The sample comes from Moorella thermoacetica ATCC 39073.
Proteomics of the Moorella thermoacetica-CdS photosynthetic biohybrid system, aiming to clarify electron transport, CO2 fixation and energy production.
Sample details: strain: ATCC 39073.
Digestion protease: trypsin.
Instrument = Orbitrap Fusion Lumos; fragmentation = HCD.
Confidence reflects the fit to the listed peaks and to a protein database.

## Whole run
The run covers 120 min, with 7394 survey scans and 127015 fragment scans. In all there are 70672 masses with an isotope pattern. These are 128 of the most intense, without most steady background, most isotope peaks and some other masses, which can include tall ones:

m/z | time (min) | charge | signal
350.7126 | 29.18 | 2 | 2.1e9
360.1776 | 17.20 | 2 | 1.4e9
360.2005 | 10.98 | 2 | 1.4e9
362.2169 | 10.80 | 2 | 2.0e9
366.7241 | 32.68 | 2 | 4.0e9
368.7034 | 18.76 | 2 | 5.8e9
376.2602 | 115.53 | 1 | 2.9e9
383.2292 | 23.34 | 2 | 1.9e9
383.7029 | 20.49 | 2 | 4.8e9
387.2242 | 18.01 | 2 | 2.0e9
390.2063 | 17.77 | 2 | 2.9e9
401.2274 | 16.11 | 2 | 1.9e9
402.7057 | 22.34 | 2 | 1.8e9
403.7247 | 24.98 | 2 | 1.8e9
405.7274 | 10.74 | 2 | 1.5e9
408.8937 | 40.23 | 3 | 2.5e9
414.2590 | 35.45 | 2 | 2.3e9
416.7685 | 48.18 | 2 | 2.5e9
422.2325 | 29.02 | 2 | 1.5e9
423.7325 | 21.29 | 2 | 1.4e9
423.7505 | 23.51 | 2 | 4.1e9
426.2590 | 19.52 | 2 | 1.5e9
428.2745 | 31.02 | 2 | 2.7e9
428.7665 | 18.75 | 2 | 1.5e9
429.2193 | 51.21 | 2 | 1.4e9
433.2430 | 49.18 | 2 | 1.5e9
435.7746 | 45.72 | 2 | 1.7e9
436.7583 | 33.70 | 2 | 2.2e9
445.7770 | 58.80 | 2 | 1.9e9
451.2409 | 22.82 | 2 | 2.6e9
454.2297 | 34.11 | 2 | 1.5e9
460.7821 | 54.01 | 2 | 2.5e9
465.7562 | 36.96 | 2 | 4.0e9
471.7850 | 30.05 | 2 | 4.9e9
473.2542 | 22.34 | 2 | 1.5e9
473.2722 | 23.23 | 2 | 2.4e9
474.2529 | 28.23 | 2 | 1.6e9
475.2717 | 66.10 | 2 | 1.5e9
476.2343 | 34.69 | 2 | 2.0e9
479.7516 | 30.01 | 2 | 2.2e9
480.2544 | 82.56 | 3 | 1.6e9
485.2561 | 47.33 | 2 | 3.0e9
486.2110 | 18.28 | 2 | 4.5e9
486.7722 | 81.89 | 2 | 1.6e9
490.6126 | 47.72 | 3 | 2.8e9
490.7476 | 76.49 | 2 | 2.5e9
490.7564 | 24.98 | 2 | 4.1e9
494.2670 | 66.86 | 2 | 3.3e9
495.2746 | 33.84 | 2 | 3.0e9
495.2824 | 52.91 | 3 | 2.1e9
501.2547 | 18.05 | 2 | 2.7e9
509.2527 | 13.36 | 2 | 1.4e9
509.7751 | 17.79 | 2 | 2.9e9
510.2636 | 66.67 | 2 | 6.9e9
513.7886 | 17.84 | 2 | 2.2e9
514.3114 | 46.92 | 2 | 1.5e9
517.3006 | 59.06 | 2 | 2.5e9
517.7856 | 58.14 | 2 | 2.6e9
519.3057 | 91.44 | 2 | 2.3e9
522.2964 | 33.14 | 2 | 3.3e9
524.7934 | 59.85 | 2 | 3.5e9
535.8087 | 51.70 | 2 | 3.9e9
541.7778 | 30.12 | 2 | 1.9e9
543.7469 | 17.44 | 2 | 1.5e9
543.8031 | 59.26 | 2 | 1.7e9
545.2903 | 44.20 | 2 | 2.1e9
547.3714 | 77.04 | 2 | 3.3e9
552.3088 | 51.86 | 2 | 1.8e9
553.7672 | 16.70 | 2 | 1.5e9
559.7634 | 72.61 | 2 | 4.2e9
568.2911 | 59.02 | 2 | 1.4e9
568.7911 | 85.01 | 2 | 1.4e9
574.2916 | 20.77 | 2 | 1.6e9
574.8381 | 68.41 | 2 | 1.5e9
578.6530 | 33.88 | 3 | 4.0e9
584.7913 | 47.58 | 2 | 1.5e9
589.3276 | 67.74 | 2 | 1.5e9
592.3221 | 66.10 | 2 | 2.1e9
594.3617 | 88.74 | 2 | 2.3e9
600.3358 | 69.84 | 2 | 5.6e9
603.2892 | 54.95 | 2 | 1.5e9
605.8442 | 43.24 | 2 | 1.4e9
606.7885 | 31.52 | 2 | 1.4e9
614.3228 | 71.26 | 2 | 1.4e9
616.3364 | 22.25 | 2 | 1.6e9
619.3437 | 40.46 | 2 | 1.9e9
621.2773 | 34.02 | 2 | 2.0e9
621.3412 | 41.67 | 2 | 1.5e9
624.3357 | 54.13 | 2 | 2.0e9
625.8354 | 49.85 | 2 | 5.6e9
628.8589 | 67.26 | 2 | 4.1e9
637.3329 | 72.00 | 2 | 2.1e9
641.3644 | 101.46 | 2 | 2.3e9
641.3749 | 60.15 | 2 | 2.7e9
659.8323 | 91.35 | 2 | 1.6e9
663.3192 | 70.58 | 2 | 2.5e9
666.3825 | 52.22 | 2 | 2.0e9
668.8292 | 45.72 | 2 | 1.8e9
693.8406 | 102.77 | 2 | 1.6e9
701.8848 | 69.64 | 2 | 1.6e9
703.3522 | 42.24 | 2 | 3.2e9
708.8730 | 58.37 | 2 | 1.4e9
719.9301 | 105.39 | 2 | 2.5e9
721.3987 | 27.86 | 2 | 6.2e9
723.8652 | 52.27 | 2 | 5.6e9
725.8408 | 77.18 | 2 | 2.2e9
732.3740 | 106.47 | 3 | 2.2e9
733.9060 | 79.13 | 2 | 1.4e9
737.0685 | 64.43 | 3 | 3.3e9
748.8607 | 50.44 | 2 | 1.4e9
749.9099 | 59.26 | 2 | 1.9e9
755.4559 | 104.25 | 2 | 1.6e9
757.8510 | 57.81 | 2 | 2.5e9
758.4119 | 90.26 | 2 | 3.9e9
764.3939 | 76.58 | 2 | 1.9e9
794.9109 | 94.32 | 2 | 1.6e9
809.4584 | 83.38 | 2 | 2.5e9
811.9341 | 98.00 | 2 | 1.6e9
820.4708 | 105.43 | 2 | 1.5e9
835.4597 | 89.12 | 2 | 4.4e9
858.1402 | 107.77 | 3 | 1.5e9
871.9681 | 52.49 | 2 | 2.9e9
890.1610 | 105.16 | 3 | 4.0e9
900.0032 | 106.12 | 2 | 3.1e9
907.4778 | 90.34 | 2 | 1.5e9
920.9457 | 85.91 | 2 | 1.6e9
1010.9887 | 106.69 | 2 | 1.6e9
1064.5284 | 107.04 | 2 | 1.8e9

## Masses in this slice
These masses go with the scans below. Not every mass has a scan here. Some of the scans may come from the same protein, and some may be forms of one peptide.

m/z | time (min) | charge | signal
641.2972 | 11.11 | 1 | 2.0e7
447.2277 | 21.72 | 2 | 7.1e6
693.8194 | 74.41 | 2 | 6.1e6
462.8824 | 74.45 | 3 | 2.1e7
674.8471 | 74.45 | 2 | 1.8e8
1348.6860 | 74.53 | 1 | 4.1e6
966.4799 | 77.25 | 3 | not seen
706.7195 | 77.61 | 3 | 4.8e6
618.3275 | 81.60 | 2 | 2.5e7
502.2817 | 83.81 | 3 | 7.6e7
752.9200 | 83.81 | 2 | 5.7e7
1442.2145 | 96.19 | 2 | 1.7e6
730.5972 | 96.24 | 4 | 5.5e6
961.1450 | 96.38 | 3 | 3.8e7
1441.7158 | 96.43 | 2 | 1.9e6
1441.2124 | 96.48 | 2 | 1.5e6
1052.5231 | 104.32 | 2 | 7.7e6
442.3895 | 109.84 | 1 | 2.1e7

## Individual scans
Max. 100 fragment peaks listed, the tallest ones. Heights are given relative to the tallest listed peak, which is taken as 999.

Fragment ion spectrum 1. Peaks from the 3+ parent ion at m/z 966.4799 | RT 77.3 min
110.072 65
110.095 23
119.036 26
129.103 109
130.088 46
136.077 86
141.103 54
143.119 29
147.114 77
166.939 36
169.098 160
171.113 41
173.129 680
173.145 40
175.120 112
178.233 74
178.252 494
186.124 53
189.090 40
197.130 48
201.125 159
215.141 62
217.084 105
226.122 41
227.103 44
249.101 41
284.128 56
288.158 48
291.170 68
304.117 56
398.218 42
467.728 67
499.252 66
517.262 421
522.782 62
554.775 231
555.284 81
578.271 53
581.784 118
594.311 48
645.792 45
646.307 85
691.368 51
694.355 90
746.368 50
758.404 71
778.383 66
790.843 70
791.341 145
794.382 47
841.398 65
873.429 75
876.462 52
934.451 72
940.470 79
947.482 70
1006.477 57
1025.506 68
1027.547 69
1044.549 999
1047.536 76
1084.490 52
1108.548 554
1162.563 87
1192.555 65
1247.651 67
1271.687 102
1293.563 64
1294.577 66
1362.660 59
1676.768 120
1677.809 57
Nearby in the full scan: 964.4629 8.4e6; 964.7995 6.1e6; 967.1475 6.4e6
Proposed peptide: LSPAGSQHIQDLDEAGGIPAVM[+15.9949]NELYR, 0.90
Fragment ions:
ion	m/z
y1	175.12
y5	694.36
y6	841.40
y7	940.47
y9	1108.55
y9²⁺	554.78
b2	201.13
b8	778.38
b12	1247.65
b13	1362.66
b14²⁺	746.37
b17	1676.77
y7-CH4SO	876.46
y9-CH4SO	1044.55
y9-CH4SO²⁺	522.78
y12-CH4SO	1271.69
y16-H2O²⁺	873.43
a2	173.13
int PAG	226.12
int PAGSQH	578.27
H immonium	110.07
Y immonium	136.08

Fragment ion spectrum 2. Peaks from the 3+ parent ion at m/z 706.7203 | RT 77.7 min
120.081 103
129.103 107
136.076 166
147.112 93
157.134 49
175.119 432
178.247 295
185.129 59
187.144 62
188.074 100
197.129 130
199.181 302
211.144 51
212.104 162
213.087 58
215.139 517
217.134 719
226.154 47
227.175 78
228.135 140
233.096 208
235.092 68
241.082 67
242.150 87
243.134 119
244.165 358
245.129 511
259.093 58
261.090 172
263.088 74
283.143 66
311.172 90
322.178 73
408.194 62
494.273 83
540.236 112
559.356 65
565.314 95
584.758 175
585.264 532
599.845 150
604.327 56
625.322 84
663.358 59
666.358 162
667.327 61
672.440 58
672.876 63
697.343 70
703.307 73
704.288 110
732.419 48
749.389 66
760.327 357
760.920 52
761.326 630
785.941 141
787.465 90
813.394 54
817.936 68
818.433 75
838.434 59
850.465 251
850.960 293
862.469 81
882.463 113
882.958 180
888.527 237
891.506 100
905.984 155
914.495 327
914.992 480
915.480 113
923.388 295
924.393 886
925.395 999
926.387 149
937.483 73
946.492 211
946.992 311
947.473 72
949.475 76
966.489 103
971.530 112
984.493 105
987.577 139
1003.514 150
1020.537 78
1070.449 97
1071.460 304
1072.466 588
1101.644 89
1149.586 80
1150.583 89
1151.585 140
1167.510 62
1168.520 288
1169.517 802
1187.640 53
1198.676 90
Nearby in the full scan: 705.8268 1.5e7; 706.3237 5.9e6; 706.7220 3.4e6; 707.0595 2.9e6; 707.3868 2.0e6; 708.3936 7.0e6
Proposed peptide: LLQENIRPLDIM[+15.9949]TATAFR, 0.90
Fragment ions:
ion	m/z
y1	175.12
y4	494.27
y5	565.31
y6	666.36
y7	813.39
y13²⁺	760.92
y14²⁺	817.94
y15²⁺	882.46
y16²⁺	946.49
b2	227.18
y11-CH4SO	1187.64
y14-CH4SO²⁺	785.94
y15-CH4SO²⁺	850.47
y16-CH4SO²⁺	914.50
y16-H2O²⁺	937.48
a2	199.18
F immonium	120.08
y14²⁺ 13C	818.43
y15-CH4SO²⁺ 13C	850.96
y15²⁺ 13C	882.96
y16-CH4SO²⁺ 13C	914.99
y16²⁺ 13C	946.99
Likely co-fragmented peptide: ELPFYGYSYDR (2+, m/z 705.32): b2 243.13, y5 703.31, y6 760.33, y7 923.39, y9 1167.51

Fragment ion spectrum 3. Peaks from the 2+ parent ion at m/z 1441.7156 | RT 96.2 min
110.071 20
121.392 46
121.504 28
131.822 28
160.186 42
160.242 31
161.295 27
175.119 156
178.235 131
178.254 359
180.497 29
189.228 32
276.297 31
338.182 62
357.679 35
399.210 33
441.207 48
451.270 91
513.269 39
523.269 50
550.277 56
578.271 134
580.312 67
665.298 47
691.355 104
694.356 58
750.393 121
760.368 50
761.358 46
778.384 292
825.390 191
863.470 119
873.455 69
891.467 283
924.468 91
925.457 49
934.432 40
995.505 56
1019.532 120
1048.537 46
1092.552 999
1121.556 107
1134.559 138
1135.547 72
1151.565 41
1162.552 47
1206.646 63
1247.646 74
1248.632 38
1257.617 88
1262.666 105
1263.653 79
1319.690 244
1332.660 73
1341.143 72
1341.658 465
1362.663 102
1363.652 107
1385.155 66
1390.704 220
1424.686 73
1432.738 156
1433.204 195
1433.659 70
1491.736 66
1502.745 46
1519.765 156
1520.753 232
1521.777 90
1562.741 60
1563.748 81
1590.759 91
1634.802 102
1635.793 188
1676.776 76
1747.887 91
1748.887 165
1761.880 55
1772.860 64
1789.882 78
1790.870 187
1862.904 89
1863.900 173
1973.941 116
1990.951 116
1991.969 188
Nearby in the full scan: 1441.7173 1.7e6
Proposed peptide: LSPAGSQHIQDLDEAGGIPAVMNELYR as its M+1 isotope, 0.99
Fragment ions:
ion	m/z
y1	175.12
y2	338.18
y3	451.27
y4	580.31
y5	694.36
y6	825.39
y7	924.47
y8	995.51
y9	1092.55
y11	1262.67
y12	1319.69
y13	1390.70
y14	1519.77
y14²⁺	760.37
y15	1634.80
y16	1747.89
y17	1862.90
y18	1990.95
y25²⁺	1341.14
b6	513.27
b8	778.38
b9	891.47
b10	1019.53
b11	1134.56
b12	1247.65
b13	1362.66
b14	1491.74
b15	1562.74
b17	1676.78
b18	1789.88
b23²⁺	1151.57
y14-NH3	1502.75
y18-NH3	1973.94
y25-NH3²⁺	1332.66
b8-NH3	761.36
b9-H2O	873.46
b18-NH3	1772.86
a8	750.39
a18	1761.88
int PAVM	399.21
int PAGSQH	578.27
H immonium	110.07
b15 13C	1563.75
y15 13C	1635.79
y16 13C	1748.89
y17 13C	1863.90
y18 13C	1991.97

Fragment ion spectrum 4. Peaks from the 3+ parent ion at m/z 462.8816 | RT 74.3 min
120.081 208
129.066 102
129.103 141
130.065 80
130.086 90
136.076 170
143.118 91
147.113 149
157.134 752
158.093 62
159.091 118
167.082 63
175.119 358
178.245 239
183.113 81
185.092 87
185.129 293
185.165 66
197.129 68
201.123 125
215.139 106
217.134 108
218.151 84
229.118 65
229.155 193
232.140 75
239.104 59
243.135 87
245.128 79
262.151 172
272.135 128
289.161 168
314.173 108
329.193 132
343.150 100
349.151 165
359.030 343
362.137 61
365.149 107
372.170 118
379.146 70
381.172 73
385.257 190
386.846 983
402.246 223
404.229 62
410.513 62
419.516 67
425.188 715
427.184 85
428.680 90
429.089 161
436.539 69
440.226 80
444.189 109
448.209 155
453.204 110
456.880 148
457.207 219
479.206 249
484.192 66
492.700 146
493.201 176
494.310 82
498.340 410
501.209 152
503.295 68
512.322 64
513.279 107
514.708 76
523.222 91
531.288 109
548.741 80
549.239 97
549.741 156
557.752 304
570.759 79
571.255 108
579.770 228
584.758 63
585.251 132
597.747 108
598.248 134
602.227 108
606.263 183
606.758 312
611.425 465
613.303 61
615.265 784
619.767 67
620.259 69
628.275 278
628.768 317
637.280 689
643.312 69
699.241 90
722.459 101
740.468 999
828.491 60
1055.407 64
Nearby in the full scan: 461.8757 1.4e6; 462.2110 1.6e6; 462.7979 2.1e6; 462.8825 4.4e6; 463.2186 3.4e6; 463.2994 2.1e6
Proposed peptide: LDLNTFNEINR, carrying a calcium ion in place of two protons (+37.947 Da) at an undetermined site, 0.90
Fragment ions:
ion	m/z
y1	175.12
y2	289.16
y3	402.25
y8²⁺	523.22
y8³⁺	349.15
y9²⁺	579.77
y9³⁺	386.85
y10²⁺	637.28
y10³⁺	425.19
b2	229.12
y1-NH3	158.09
y2-NH3	272.14
y8-NH3²⁺	514.71
y9-H2O²⁺	570.76
y9-NH3²⁺	571.26
y10-H2O²⁺	628.28
y10-NH3²⁺	628.77
a2	201.12
parent-H2O³⁺	456.88
parent-NH3³⁺	457.21
F immonium	120.08

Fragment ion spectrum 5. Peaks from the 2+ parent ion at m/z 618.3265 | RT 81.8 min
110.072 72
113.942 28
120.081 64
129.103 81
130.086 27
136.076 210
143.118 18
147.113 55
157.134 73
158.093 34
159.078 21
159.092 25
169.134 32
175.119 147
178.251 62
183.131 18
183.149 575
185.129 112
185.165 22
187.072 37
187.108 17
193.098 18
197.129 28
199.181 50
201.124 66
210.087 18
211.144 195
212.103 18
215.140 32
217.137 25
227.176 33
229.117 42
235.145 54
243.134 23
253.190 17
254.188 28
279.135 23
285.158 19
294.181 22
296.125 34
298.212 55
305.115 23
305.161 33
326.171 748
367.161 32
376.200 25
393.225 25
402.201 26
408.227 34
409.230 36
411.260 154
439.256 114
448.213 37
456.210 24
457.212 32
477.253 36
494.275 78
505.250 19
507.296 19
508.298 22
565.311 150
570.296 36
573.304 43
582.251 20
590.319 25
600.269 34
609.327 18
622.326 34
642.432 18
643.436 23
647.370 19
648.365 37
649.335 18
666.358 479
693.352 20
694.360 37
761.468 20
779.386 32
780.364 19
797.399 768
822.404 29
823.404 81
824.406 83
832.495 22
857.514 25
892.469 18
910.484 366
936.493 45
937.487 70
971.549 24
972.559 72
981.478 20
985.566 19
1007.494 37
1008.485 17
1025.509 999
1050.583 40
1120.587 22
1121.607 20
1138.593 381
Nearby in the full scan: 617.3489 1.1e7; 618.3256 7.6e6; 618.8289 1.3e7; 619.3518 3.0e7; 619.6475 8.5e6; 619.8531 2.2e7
Compared with scan 2, the neutral mass is about 882.50 Da lighter. The peaks in common include that scan's y1, y4, y5 and y6.
Proposed peptide: PLDIMTATAFR, 0.99
Fragment ions:
ion	m/z
y1	175.12
y3	393.23
y4	494.28
y5	565.31
y6	666.36
y7	797.40
y8	910.48
y9	1025.51
y10	1138.59
b2	211.14
b3	326.17
b4	439.26
b5	570.30
y1-NH3	158.09
y2-NH3	305.16
y3-NH3	376.20
y6-NH3	649.34
y7-H2O	779.39
y8-H2O	892.47
y9-H2O	1007.49
y9-NH3	1008.49
y10-H2O	1120.59
a2	183.15
a4	411.26
parent-H2O²⁺	609.33
int LD-CO	201.12
int LD	229.12
F immonium	120.08

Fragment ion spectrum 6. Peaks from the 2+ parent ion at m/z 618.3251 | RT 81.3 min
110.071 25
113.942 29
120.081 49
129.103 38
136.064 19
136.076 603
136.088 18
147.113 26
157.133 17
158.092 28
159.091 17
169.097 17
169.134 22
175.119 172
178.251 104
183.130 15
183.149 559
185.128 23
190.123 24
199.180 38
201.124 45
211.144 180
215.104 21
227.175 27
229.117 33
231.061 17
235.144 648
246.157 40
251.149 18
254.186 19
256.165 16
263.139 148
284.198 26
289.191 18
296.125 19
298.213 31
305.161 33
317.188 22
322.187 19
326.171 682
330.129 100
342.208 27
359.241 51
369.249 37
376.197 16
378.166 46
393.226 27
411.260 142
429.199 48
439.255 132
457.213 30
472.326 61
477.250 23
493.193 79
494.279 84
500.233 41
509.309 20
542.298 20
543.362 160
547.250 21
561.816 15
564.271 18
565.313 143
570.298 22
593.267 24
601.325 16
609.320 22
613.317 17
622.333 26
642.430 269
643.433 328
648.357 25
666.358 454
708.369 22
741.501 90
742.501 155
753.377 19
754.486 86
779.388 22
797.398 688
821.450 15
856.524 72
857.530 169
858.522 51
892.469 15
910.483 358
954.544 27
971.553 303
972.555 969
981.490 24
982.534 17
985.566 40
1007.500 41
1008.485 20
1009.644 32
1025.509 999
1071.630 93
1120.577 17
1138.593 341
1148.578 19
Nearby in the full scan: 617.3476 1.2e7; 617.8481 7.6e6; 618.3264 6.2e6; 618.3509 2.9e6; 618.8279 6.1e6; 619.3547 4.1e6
Same precursor as scan 5. The peaks in common include scan 5's y1, y3, y5, y6, y7, y8, y9 and y10.
Proposed peptide: PLDIMTATAFR, 0.99
Fragment ions:
ion	m/z
y1	175.12
y2	322.19
y3	393.23
y5	565.31
y6	666.36
y7	797.40
y8	910.48
y9	1025.51
y10	1138.59
b2	211.14
b3	326.17
b4	439.26
b5	570.30
y1-NH3	158.09
y2-NH3	305.16
y3-NH3	376.20
y4-NH3	477.25
y7-H2O	779.39
y8-H2O	892.47
y9-H2O	1007.50
y9-NH3	1008.49
y10-H2O	1120.58
a2	183.15
a4	411.26
a5	542.30
parent-H2O²⁺	609.32
int LD-CO	201.12
int LD	229.12
F immonium	120.08

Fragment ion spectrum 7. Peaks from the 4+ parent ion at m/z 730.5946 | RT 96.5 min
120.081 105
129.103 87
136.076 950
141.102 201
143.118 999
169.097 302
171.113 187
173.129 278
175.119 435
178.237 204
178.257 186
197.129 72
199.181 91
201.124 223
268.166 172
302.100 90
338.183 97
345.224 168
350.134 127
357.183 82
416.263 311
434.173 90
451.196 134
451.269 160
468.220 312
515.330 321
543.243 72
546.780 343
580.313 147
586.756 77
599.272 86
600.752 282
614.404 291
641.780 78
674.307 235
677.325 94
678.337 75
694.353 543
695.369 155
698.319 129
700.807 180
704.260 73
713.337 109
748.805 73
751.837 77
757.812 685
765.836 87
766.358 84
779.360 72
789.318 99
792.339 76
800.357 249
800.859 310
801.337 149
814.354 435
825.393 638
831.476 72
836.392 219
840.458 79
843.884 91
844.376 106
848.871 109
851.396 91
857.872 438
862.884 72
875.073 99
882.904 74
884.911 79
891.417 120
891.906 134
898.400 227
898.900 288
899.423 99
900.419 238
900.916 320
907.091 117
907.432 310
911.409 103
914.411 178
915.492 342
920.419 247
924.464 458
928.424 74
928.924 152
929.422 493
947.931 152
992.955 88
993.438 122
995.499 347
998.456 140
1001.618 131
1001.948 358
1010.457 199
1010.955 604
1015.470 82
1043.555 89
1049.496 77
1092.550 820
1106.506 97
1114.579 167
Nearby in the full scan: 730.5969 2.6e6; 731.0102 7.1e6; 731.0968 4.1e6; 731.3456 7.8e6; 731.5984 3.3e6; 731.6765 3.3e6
Proposed peptide: no confident match

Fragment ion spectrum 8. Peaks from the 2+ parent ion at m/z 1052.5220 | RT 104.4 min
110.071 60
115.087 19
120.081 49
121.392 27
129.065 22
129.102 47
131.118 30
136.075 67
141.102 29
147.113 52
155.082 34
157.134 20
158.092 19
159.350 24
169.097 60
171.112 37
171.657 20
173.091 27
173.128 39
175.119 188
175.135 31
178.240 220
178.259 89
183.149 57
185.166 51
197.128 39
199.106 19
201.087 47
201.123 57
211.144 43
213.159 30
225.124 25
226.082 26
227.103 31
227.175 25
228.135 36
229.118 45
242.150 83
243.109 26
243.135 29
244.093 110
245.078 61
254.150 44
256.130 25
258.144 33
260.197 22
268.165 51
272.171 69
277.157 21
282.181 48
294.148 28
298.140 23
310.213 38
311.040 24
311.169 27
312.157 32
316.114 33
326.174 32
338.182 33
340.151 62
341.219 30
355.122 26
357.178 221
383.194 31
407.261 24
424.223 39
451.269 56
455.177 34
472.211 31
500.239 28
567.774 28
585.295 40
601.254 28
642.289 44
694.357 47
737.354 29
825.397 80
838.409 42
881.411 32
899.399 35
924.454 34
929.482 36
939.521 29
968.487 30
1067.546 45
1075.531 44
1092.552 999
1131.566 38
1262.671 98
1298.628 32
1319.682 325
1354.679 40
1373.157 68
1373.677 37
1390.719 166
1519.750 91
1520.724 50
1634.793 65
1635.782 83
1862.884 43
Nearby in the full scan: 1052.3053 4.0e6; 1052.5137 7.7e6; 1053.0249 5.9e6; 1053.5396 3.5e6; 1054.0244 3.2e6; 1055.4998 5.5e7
Proposed peptide: IQDLDEAGGIPAVMNELYR, 0.99
Fragment ions:
ion	m/z
y1	175.12
y2	338.18
y3	451.27
y5	694.36
y6	825.40
y7	924.45
y9	1092.55
y11	1262.67
y12	1319.68
y13	1390.72
y14	1519.75
y15	1634.79
y17	1862.88
b2	242.15
b3	357.18
b5	585.30
b9	899.40
y1-NH3	158.09
y9-NH3	1075.53
y13-NH3	1373.68
b2-NH3	225.12
b3-NH3	340.15
b9-H2O	881.41
b16-H2O	1635.78
int AG	129.07
int PA-CO	141.10
int PA	169.10
int GI	171.11
int EA-CO	173.09
int IP-CO	183.15
int EA	201.09
int DL-CO	201.12
int IP	211.14
int GGI	228.14
int DL	229.12
int EL	243.14
int QD	244.09
int DE	245.08
int GIP	268.17
int LY	277.16
int IPA	282.18
int DEA	316.11
int PAVMNE	642.29
Y immonium	136.08

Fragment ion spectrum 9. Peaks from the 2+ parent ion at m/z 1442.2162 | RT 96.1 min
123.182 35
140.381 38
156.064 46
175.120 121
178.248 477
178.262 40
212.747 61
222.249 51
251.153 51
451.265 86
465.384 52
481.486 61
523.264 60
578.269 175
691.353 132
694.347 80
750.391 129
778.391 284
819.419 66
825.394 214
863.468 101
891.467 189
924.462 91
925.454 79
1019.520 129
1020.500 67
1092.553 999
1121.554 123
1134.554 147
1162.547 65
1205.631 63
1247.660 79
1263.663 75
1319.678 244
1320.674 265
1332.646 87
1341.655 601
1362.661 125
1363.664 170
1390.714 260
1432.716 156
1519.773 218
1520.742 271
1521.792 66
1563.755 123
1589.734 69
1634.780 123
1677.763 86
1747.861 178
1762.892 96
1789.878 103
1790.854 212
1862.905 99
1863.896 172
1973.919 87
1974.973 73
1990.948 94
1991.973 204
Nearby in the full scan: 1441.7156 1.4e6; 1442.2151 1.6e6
Proposed peptide: LSPAGSQHIQDLDEAGGIPAVMNELYR as its M+2 isotope, 0.99
Fragment ions:
ion	m/z
y1	175.12
y3	451.27
y5	694.35
y6	825.39
y7	924.46
y9	1092.55
y10	1205.63
y12	1319.68
y13	1390.71
y14	1519.77
y15	1634.78
y16	1747.86
y17	1862.91
y18	1990.95
b8	778.39
b9	891.47
b10	1019.52
b11	1134.55
b13	1362.66
b18	1789.88
y18-NH3	1973.92
y25-NH3²⁺	1332.65
b21-NH3²⁺	1020.50
a8	750.39
a9	863.47
parent-NH3²⁺	1432.72
int HI	251.15
int PAGSQH	578.27
y12 13C	1320.67
b13 13C	1363.66
y17 13C	1863.90

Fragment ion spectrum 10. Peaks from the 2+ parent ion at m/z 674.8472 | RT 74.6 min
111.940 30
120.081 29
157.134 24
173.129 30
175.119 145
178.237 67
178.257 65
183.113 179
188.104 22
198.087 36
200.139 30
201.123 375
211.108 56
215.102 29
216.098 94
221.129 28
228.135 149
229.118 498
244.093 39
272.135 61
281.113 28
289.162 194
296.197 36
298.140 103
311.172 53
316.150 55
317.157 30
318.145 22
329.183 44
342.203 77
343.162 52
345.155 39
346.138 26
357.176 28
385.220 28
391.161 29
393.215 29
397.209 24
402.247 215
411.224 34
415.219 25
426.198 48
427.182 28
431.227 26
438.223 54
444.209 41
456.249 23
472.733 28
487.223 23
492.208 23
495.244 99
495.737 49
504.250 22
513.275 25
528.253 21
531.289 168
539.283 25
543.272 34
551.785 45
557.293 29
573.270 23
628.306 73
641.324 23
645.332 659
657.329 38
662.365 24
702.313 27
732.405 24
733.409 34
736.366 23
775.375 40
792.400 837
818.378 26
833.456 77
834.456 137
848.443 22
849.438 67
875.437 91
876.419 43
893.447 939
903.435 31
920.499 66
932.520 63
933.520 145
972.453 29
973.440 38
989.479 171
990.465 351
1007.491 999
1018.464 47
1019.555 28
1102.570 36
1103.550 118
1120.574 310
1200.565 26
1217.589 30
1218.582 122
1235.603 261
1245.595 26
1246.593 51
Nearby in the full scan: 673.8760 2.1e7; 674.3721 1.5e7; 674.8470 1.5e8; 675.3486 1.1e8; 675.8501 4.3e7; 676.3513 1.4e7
Against scan 4, the neutral mass is about 37.94 Da lighter. Shared peaks include scan 4's b2, y1, y2 and y3. Shifted by that mass, divided by the ion's charge: scan 4's y8²⁺ to 504.25.
Proposed peptide: LDLNTFNEINR, 0.99
Fragment ions:
ion	m/z
y1	175.12
y2	289.16
y3	402.25
y4	531.29
y5	645.33
y6	792.40
y7	893.45
y8	1007.49
y8²⁺	504.25
y9	1120.57
y10	1235.60
b2	229.12
b3	342.20
b4	456.25
b5	557.29
y2-NH3	272.14
y3-NH3	385.22
y4-H2O	513.28
y5-NH3	628.31
y6-NH3	775.38
y7-H2O	875.44
y7-NH3	876.42
y7-H2O²⁺	438.22
y8-H2O	989.48
y8-NH3	990.47
y8-H2O²⁺	495.24
y8-NH3²⁺	495.74
y9-H2O	1102.57
y9-NH3	1103.55
y9-H2O²⁺	551.79
y10-H2O	1217.59
y10-NH3	1218.58
b2-H2O	211.11
b5-H2O	539.28
a2	201.12
int NT-CO	188.10
int NT-H2O	198.09
int LN-CO	200.14
int NT	216.10
int LN	228.14
int NE	244.09
int LNT-H2O	311.17
int LNT	329.18
int DLN	343.16
int NEI	357.18
int FNE	391.16
int DLNT	444.21
int TFNE	492.21
F immonium	120.08
Likely co-fragmented peptide: VDTVVTAEIFPR (2+, m/z 673.87): b2 215.10, b3 316.15, b4 415.22, y6 732.41, y7 833.46, y8 932.52

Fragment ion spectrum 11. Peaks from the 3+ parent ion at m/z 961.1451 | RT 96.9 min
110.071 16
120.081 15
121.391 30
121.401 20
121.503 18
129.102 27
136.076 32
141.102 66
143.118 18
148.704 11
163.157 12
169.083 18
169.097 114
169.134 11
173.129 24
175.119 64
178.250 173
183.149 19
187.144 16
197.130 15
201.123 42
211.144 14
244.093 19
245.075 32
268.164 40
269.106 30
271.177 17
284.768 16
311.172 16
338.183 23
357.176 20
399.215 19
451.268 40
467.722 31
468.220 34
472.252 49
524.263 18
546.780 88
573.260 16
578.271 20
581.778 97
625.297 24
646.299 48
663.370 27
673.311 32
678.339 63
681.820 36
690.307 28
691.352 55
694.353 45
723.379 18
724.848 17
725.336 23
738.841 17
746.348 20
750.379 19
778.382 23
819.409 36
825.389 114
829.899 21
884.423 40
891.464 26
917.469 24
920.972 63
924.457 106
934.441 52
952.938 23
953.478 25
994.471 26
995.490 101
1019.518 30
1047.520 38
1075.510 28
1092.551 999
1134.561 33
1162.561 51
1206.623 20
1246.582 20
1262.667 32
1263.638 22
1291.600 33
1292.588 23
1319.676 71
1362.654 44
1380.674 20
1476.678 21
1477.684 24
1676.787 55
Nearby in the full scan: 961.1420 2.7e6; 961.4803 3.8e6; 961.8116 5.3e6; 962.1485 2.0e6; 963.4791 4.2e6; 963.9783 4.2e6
Against scan 1, this peptide measures about 16.00 Da lighter. Shared peaks include scan 1's b2, b8, b13, b17, y1 and y5. Moved by the same mass, divided by the ion's charge: that scan's y6 to 825.39, y7 to 924.46, y9 to 1092.55, y9²⁺ to 546.78.
Proposed peptide: LSPAGSQHIQDLDEAGGIPAVMNELYR, 0.99
Fragment ions:
ion	m/z
y1	175.12
y2	338.18
y3	451.27
y5	694.35
y6	825.39
y7	924.46
y8	995.49
y9	1092.55
y9²⁺	546.78
y11	1262.67
y12	1319.68
b2	201.12
b8	778.38
b9	891.46
b10	1019.52
b11	1134.56
b13	1362.65
b14²⁺	746.35
b17	1676.79
y9-NH3	1075.51
b13-NH3²⁺	673.31
b17-H2O²⁺	829.90
b25-H2O²⁺	1263.64
a2	173.13
int PA-CO	141.10
int PA	169.10
int IP-CO	183.15
int IP	211.14
int QD	244.09
int DE	245.08
int GIP	268.16
int IQD	357.18
int PAGSQH	578.27
H immonium	110.07
Y immonium	136.08

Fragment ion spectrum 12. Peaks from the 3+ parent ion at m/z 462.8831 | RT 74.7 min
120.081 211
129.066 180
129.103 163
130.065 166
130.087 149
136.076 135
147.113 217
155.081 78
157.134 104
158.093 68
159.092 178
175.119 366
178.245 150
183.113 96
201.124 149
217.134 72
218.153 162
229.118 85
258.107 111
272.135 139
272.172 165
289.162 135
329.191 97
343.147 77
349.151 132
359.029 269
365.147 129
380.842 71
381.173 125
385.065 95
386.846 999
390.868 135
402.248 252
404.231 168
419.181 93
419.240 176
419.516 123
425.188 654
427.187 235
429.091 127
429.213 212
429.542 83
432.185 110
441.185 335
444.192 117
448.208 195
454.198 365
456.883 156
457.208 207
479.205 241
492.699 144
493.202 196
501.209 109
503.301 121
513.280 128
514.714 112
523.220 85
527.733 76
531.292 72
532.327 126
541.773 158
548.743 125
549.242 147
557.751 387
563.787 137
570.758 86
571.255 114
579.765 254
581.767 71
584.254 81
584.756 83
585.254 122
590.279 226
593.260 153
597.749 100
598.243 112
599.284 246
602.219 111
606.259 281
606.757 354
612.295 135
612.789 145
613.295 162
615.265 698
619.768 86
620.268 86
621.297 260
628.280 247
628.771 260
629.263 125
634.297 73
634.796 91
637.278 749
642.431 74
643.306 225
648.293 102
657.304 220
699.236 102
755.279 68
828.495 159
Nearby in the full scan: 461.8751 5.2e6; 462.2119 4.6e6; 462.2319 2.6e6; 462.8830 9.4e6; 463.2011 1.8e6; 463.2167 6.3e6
The same precursor as scan 4 and at about the same time. The peaks in common include that scan's y2, y3, y8²⁺, y8³⁺, y9²⁺, y9³⁺, y10²⁺ and y10³⁺.
Proposed peptide: LDLNTFNEINR with a calcium ion in place of two protons (+37.947 Da); the site is not settled, 0.90
Fragment ions:
ion	m/z
y1	175.12
y2	289.16
y3	402.25
y8²⁺	523.22
y8³⁺	349.15
y9²⁺	579.77
y9³⁺	386.85
y10²⁺	637.28
y10³⁺	425.19
b2	229.12
y1-NH3	158.09
y2-NH3	272.14
y8-NH3²⁺	514.71
y9-H2O²⁺	570.76
y9-NH3²⁺	571.26
y10-NH3²⁺	628.77
a2	201.12
parent-H2O³⁺	456.88
parent-NH3³⁺	457.21
F immonium	120.08

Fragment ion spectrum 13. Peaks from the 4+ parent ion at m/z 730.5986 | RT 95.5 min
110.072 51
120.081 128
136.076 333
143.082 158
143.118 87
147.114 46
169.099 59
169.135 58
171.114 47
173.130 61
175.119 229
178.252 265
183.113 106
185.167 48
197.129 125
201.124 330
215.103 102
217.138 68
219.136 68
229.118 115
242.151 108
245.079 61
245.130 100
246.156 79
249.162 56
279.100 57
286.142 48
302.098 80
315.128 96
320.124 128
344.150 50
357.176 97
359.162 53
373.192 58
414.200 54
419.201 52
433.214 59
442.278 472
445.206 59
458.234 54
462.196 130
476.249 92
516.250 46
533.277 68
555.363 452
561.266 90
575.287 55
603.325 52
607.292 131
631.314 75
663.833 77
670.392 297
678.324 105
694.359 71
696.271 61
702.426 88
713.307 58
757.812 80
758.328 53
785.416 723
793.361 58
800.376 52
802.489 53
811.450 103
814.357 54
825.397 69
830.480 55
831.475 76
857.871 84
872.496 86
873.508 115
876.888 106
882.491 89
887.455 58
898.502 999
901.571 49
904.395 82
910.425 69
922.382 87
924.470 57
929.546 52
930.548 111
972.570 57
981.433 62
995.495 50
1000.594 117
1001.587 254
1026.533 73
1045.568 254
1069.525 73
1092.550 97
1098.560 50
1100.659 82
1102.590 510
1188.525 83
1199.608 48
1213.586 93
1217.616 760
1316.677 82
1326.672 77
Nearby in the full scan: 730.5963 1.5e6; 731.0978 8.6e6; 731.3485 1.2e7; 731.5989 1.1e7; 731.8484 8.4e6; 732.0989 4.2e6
Proposed peptide: LSPAGSQHIQDLDEAGGIPAVMNELYR and a potassium ion in place of a proton (+37.956 Da), position not fixed by the fragments, 0.40
Fragment ions:
ion	m/z
y1	175.12
y5	694.36
y6	825.40
y7	924.47
y8	995.50
y9	1092.55
y10²⁺	603.33
b2	201.12
b17²⁺	857.87
b2-H2O	183.11
a2	173.13
H immonium	110.07
Y immonium	136.08

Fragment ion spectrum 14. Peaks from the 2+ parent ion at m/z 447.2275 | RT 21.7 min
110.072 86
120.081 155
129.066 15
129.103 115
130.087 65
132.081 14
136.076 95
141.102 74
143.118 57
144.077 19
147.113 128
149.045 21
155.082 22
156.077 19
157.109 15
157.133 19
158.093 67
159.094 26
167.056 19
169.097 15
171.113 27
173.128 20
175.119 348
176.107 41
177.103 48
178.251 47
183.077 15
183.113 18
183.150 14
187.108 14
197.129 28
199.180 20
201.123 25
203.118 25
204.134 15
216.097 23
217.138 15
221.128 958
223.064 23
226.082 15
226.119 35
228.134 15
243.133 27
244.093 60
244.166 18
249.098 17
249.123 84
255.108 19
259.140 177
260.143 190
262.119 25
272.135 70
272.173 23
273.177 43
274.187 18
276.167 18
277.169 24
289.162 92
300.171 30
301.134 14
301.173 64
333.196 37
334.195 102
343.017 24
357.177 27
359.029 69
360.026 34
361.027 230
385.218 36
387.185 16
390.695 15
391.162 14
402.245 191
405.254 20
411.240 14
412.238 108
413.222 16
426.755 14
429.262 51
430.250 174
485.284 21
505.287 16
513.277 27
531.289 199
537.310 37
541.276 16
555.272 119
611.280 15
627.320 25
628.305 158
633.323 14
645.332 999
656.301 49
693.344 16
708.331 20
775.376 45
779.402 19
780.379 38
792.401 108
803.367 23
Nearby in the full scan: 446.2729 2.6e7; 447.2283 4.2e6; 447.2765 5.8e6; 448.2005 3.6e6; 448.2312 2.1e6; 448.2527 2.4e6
Relative to scan 10, the neutral mass is about 455.24 Da lighter. Shared peaks include that scan's y1, y2, y3, y4, y5 and y6.
Proposed peptide: TFNEINR, 0.99
Fragment ions:
ion	m/z
y1	175.12
y2	289.16
y3	402.25
y4	531.29
y5	645.33
y6	792.40
b2	249.12
y1-H2O	157.11
y1-NH3	158.09
y2-NH3	272.14
y3-NH3	385.22
y4-H2O	513.28
y5-H2O	627.32
y5-NH3	628.31
y6-NH3	775.38
a2	221.13
int NE-CO	216.10
int NE-H2O	226.08
int IN	228.13
int EI	243.13
int NE	244.09
int FN	262.12
int NEI	357.18
int FNE	391.16
F immonium	120.08

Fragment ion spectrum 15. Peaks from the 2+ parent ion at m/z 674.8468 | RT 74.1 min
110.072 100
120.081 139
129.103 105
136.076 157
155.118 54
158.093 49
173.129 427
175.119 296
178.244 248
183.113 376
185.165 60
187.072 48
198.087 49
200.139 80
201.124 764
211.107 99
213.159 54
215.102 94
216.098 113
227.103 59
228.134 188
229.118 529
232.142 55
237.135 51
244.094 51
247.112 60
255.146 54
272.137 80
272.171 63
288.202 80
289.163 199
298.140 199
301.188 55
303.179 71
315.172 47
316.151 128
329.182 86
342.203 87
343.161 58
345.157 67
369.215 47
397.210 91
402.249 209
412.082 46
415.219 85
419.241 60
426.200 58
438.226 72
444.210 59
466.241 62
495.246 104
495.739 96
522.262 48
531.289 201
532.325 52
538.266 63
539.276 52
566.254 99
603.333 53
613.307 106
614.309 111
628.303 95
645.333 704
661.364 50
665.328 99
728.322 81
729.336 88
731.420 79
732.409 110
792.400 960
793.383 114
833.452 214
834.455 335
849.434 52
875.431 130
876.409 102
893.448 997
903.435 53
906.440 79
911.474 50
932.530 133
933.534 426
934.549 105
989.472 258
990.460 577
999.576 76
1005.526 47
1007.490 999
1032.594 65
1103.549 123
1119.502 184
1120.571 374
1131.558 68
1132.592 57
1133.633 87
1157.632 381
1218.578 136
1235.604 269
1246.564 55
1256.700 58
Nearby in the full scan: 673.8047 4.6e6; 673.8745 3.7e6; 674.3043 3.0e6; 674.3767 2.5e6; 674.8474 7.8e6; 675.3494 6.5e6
The same precursor as scan 10 and at about the same time. Recurring here: that scan's y3, y4, y5, y6, y7, y8, y9 and y10.
Proposed peptide: LDLNTFNEINR, 0.99
Fragment ions:
ion	m/z
y1	175.12
y2	289.16
y3	402.25
y4	531.29
y5	645.33
y6	792.40
y7	893.45
y8	1007.49
y9	1120.57
y10	1235.60
b2	229.12
b3	342.20
y1-NH3	158.09
y2-NH3	272.14
y5-NH3	628.30
y7-H2O	875.43
y8-H2O	989.47
y8-NH3	990.46
y8-H2O²⁺	495.25
y8-NH3²⁺	495.74
y9-NH3	1103.55
y10-NH3	1218.58
b2-H2O	211.11
a2	201.12
int NT-H2O	198.09
int LN-CO	200.14
int NT	216.10
int LN	228.13
int NE	244.09
int LNT	329.18
int DLN	343.16
int DLNT	444.21
F immonium	120.08
Likely co-fragmented peptide: VDTVVTAEIFPR (2+, m/z 673.87): b2 215.10, y2 272.17, b3 316.15, b4 415.22, y3 419.24, y4 532.33, y5 661.36, y6 732.41, y7 833.45

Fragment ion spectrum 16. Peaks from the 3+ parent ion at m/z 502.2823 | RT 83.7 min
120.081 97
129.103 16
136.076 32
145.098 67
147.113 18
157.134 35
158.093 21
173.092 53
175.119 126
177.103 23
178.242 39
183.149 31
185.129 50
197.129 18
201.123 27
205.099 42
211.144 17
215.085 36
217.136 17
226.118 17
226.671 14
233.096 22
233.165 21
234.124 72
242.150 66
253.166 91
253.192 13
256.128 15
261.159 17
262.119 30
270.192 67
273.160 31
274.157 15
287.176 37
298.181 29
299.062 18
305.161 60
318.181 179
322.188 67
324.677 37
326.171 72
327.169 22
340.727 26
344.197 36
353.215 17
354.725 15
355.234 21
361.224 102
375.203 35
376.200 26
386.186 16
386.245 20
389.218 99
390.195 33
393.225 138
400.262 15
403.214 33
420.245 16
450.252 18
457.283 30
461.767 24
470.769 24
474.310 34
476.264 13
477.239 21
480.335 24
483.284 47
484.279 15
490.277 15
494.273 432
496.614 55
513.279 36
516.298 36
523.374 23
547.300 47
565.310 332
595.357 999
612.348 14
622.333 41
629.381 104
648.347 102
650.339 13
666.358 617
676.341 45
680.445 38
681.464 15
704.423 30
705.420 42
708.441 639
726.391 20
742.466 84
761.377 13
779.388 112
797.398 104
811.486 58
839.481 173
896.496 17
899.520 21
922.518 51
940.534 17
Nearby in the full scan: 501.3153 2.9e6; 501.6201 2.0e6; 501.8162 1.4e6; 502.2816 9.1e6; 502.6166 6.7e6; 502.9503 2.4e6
Compared with scan 5, the neutral mass is about 269.19 Da heavier. The peaks in common include scan 5's y1, y3, y4, y5, y6 and y7. Moved by the same mass: that scan's b2 to 480.34 (b4 here), b3 to 595.36 (b5 here), b4 to 708.44 (b6 here), b5 to 839.48 (b7 here).
Proposed peptide: IRPLDIMTATAFR, 0.99
Fragment ions:
ion	m/z
y1	175.12
y2	322.19
y3	393.23
y4	494.27
y5	565.31
y6	666.36
y7	797.40
b2	270.19
b4	480.34
b5	595.36
b5²⁺	298.18
b6	708.44
b6²⁺	354.73
b7	839.48
b7²⁺	420.25
b8	940.53
b8²⁺	470.77
y1-NH3	158.09
y2-NH3	305.16
y3-NH3	376.20
y4-H2O	476.26
y5-H2O	547.30
y6-H2O	648.35
y6-H2O²⁺	324.68
y7-H2O	779.39
y7-H2O²⁺	390.20
b2-NH3	253.17
b8-H2O	922.52
b8-H2O²⁺	461.77
a6	680.45
a7	811.49
int TA-CO	145.10
int TA	173.09
int PL-CO	183.15
int MT-CO	205.10
int PL	211.14
int MT-H2O	215.09
int MT	233.10
int PLD	326.17
F immonium	120.08

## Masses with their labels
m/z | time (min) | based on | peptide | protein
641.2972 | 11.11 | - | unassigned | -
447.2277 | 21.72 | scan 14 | TFNEINR | ilvD
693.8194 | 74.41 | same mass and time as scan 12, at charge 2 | LDLNTFNEINR with a calcium ion in place of two protons (+37.947 Da); the site is not settled | ilvD
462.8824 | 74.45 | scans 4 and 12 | LDLNTFNEINR + a calcium ion in place of two protons (+37.947 Da) (site open) | ilvD
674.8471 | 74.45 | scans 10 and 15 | LDLNTFNEINR | ilvD
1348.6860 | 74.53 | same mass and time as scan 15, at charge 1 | LDLNTFNEINR | ilvD
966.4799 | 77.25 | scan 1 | LSPAGSQHIQDLDEAGGIPAVM[+15.9949]NELYR | ilvD
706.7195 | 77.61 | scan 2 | LLQENIRPLDIM[+15.9949]TATAFR | ilvD
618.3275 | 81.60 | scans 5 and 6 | PLDIMTATAFR | ilvD
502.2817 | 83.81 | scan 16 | IRPLDIMTATAFR | ilvD
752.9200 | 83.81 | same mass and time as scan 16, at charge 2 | IRPLDIMTATAFR | ilvD
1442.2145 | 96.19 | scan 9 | LSPAGSQHIQDLDEAGGIPAVMNELYR as its M+2 isotope | ilvD
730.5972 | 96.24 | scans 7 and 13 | LSPAGSQHIQDLDEAGGIPAVMNELYR plus a potassium ion in place of a proton (+37.956 Da), site not determined (only a guess) | ilvD, if the peptide is right
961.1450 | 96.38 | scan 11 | LSPAGSQHIQDLDEAGGIPAVMNELYR | ilvD
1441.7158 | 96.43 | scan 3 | LSPAGSQHIQDLDEAGGIPAVMNELYR as its M+1 isotope | ilvD
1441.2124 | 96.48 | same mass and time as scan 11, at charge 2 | LSPAGSQHIQDLDEAGGIPAVMNELYR | ilvD
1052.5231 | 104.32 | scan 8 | IQDLDEAGGIPAVMNELYR | ilvD
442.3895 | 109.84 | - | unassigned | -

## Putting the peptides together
- Scans 1, 2, 3, 4, 5, 6, 8, 9, 10, 11, 12, 14, 15 and 16: 7 peptides of Dihydroxy-acid dehydratase (ilvD, Q2RG93). These scans cover residues 238-255, 285-295 and 303-329 of its 552 residues. Scan 13 may belong here too.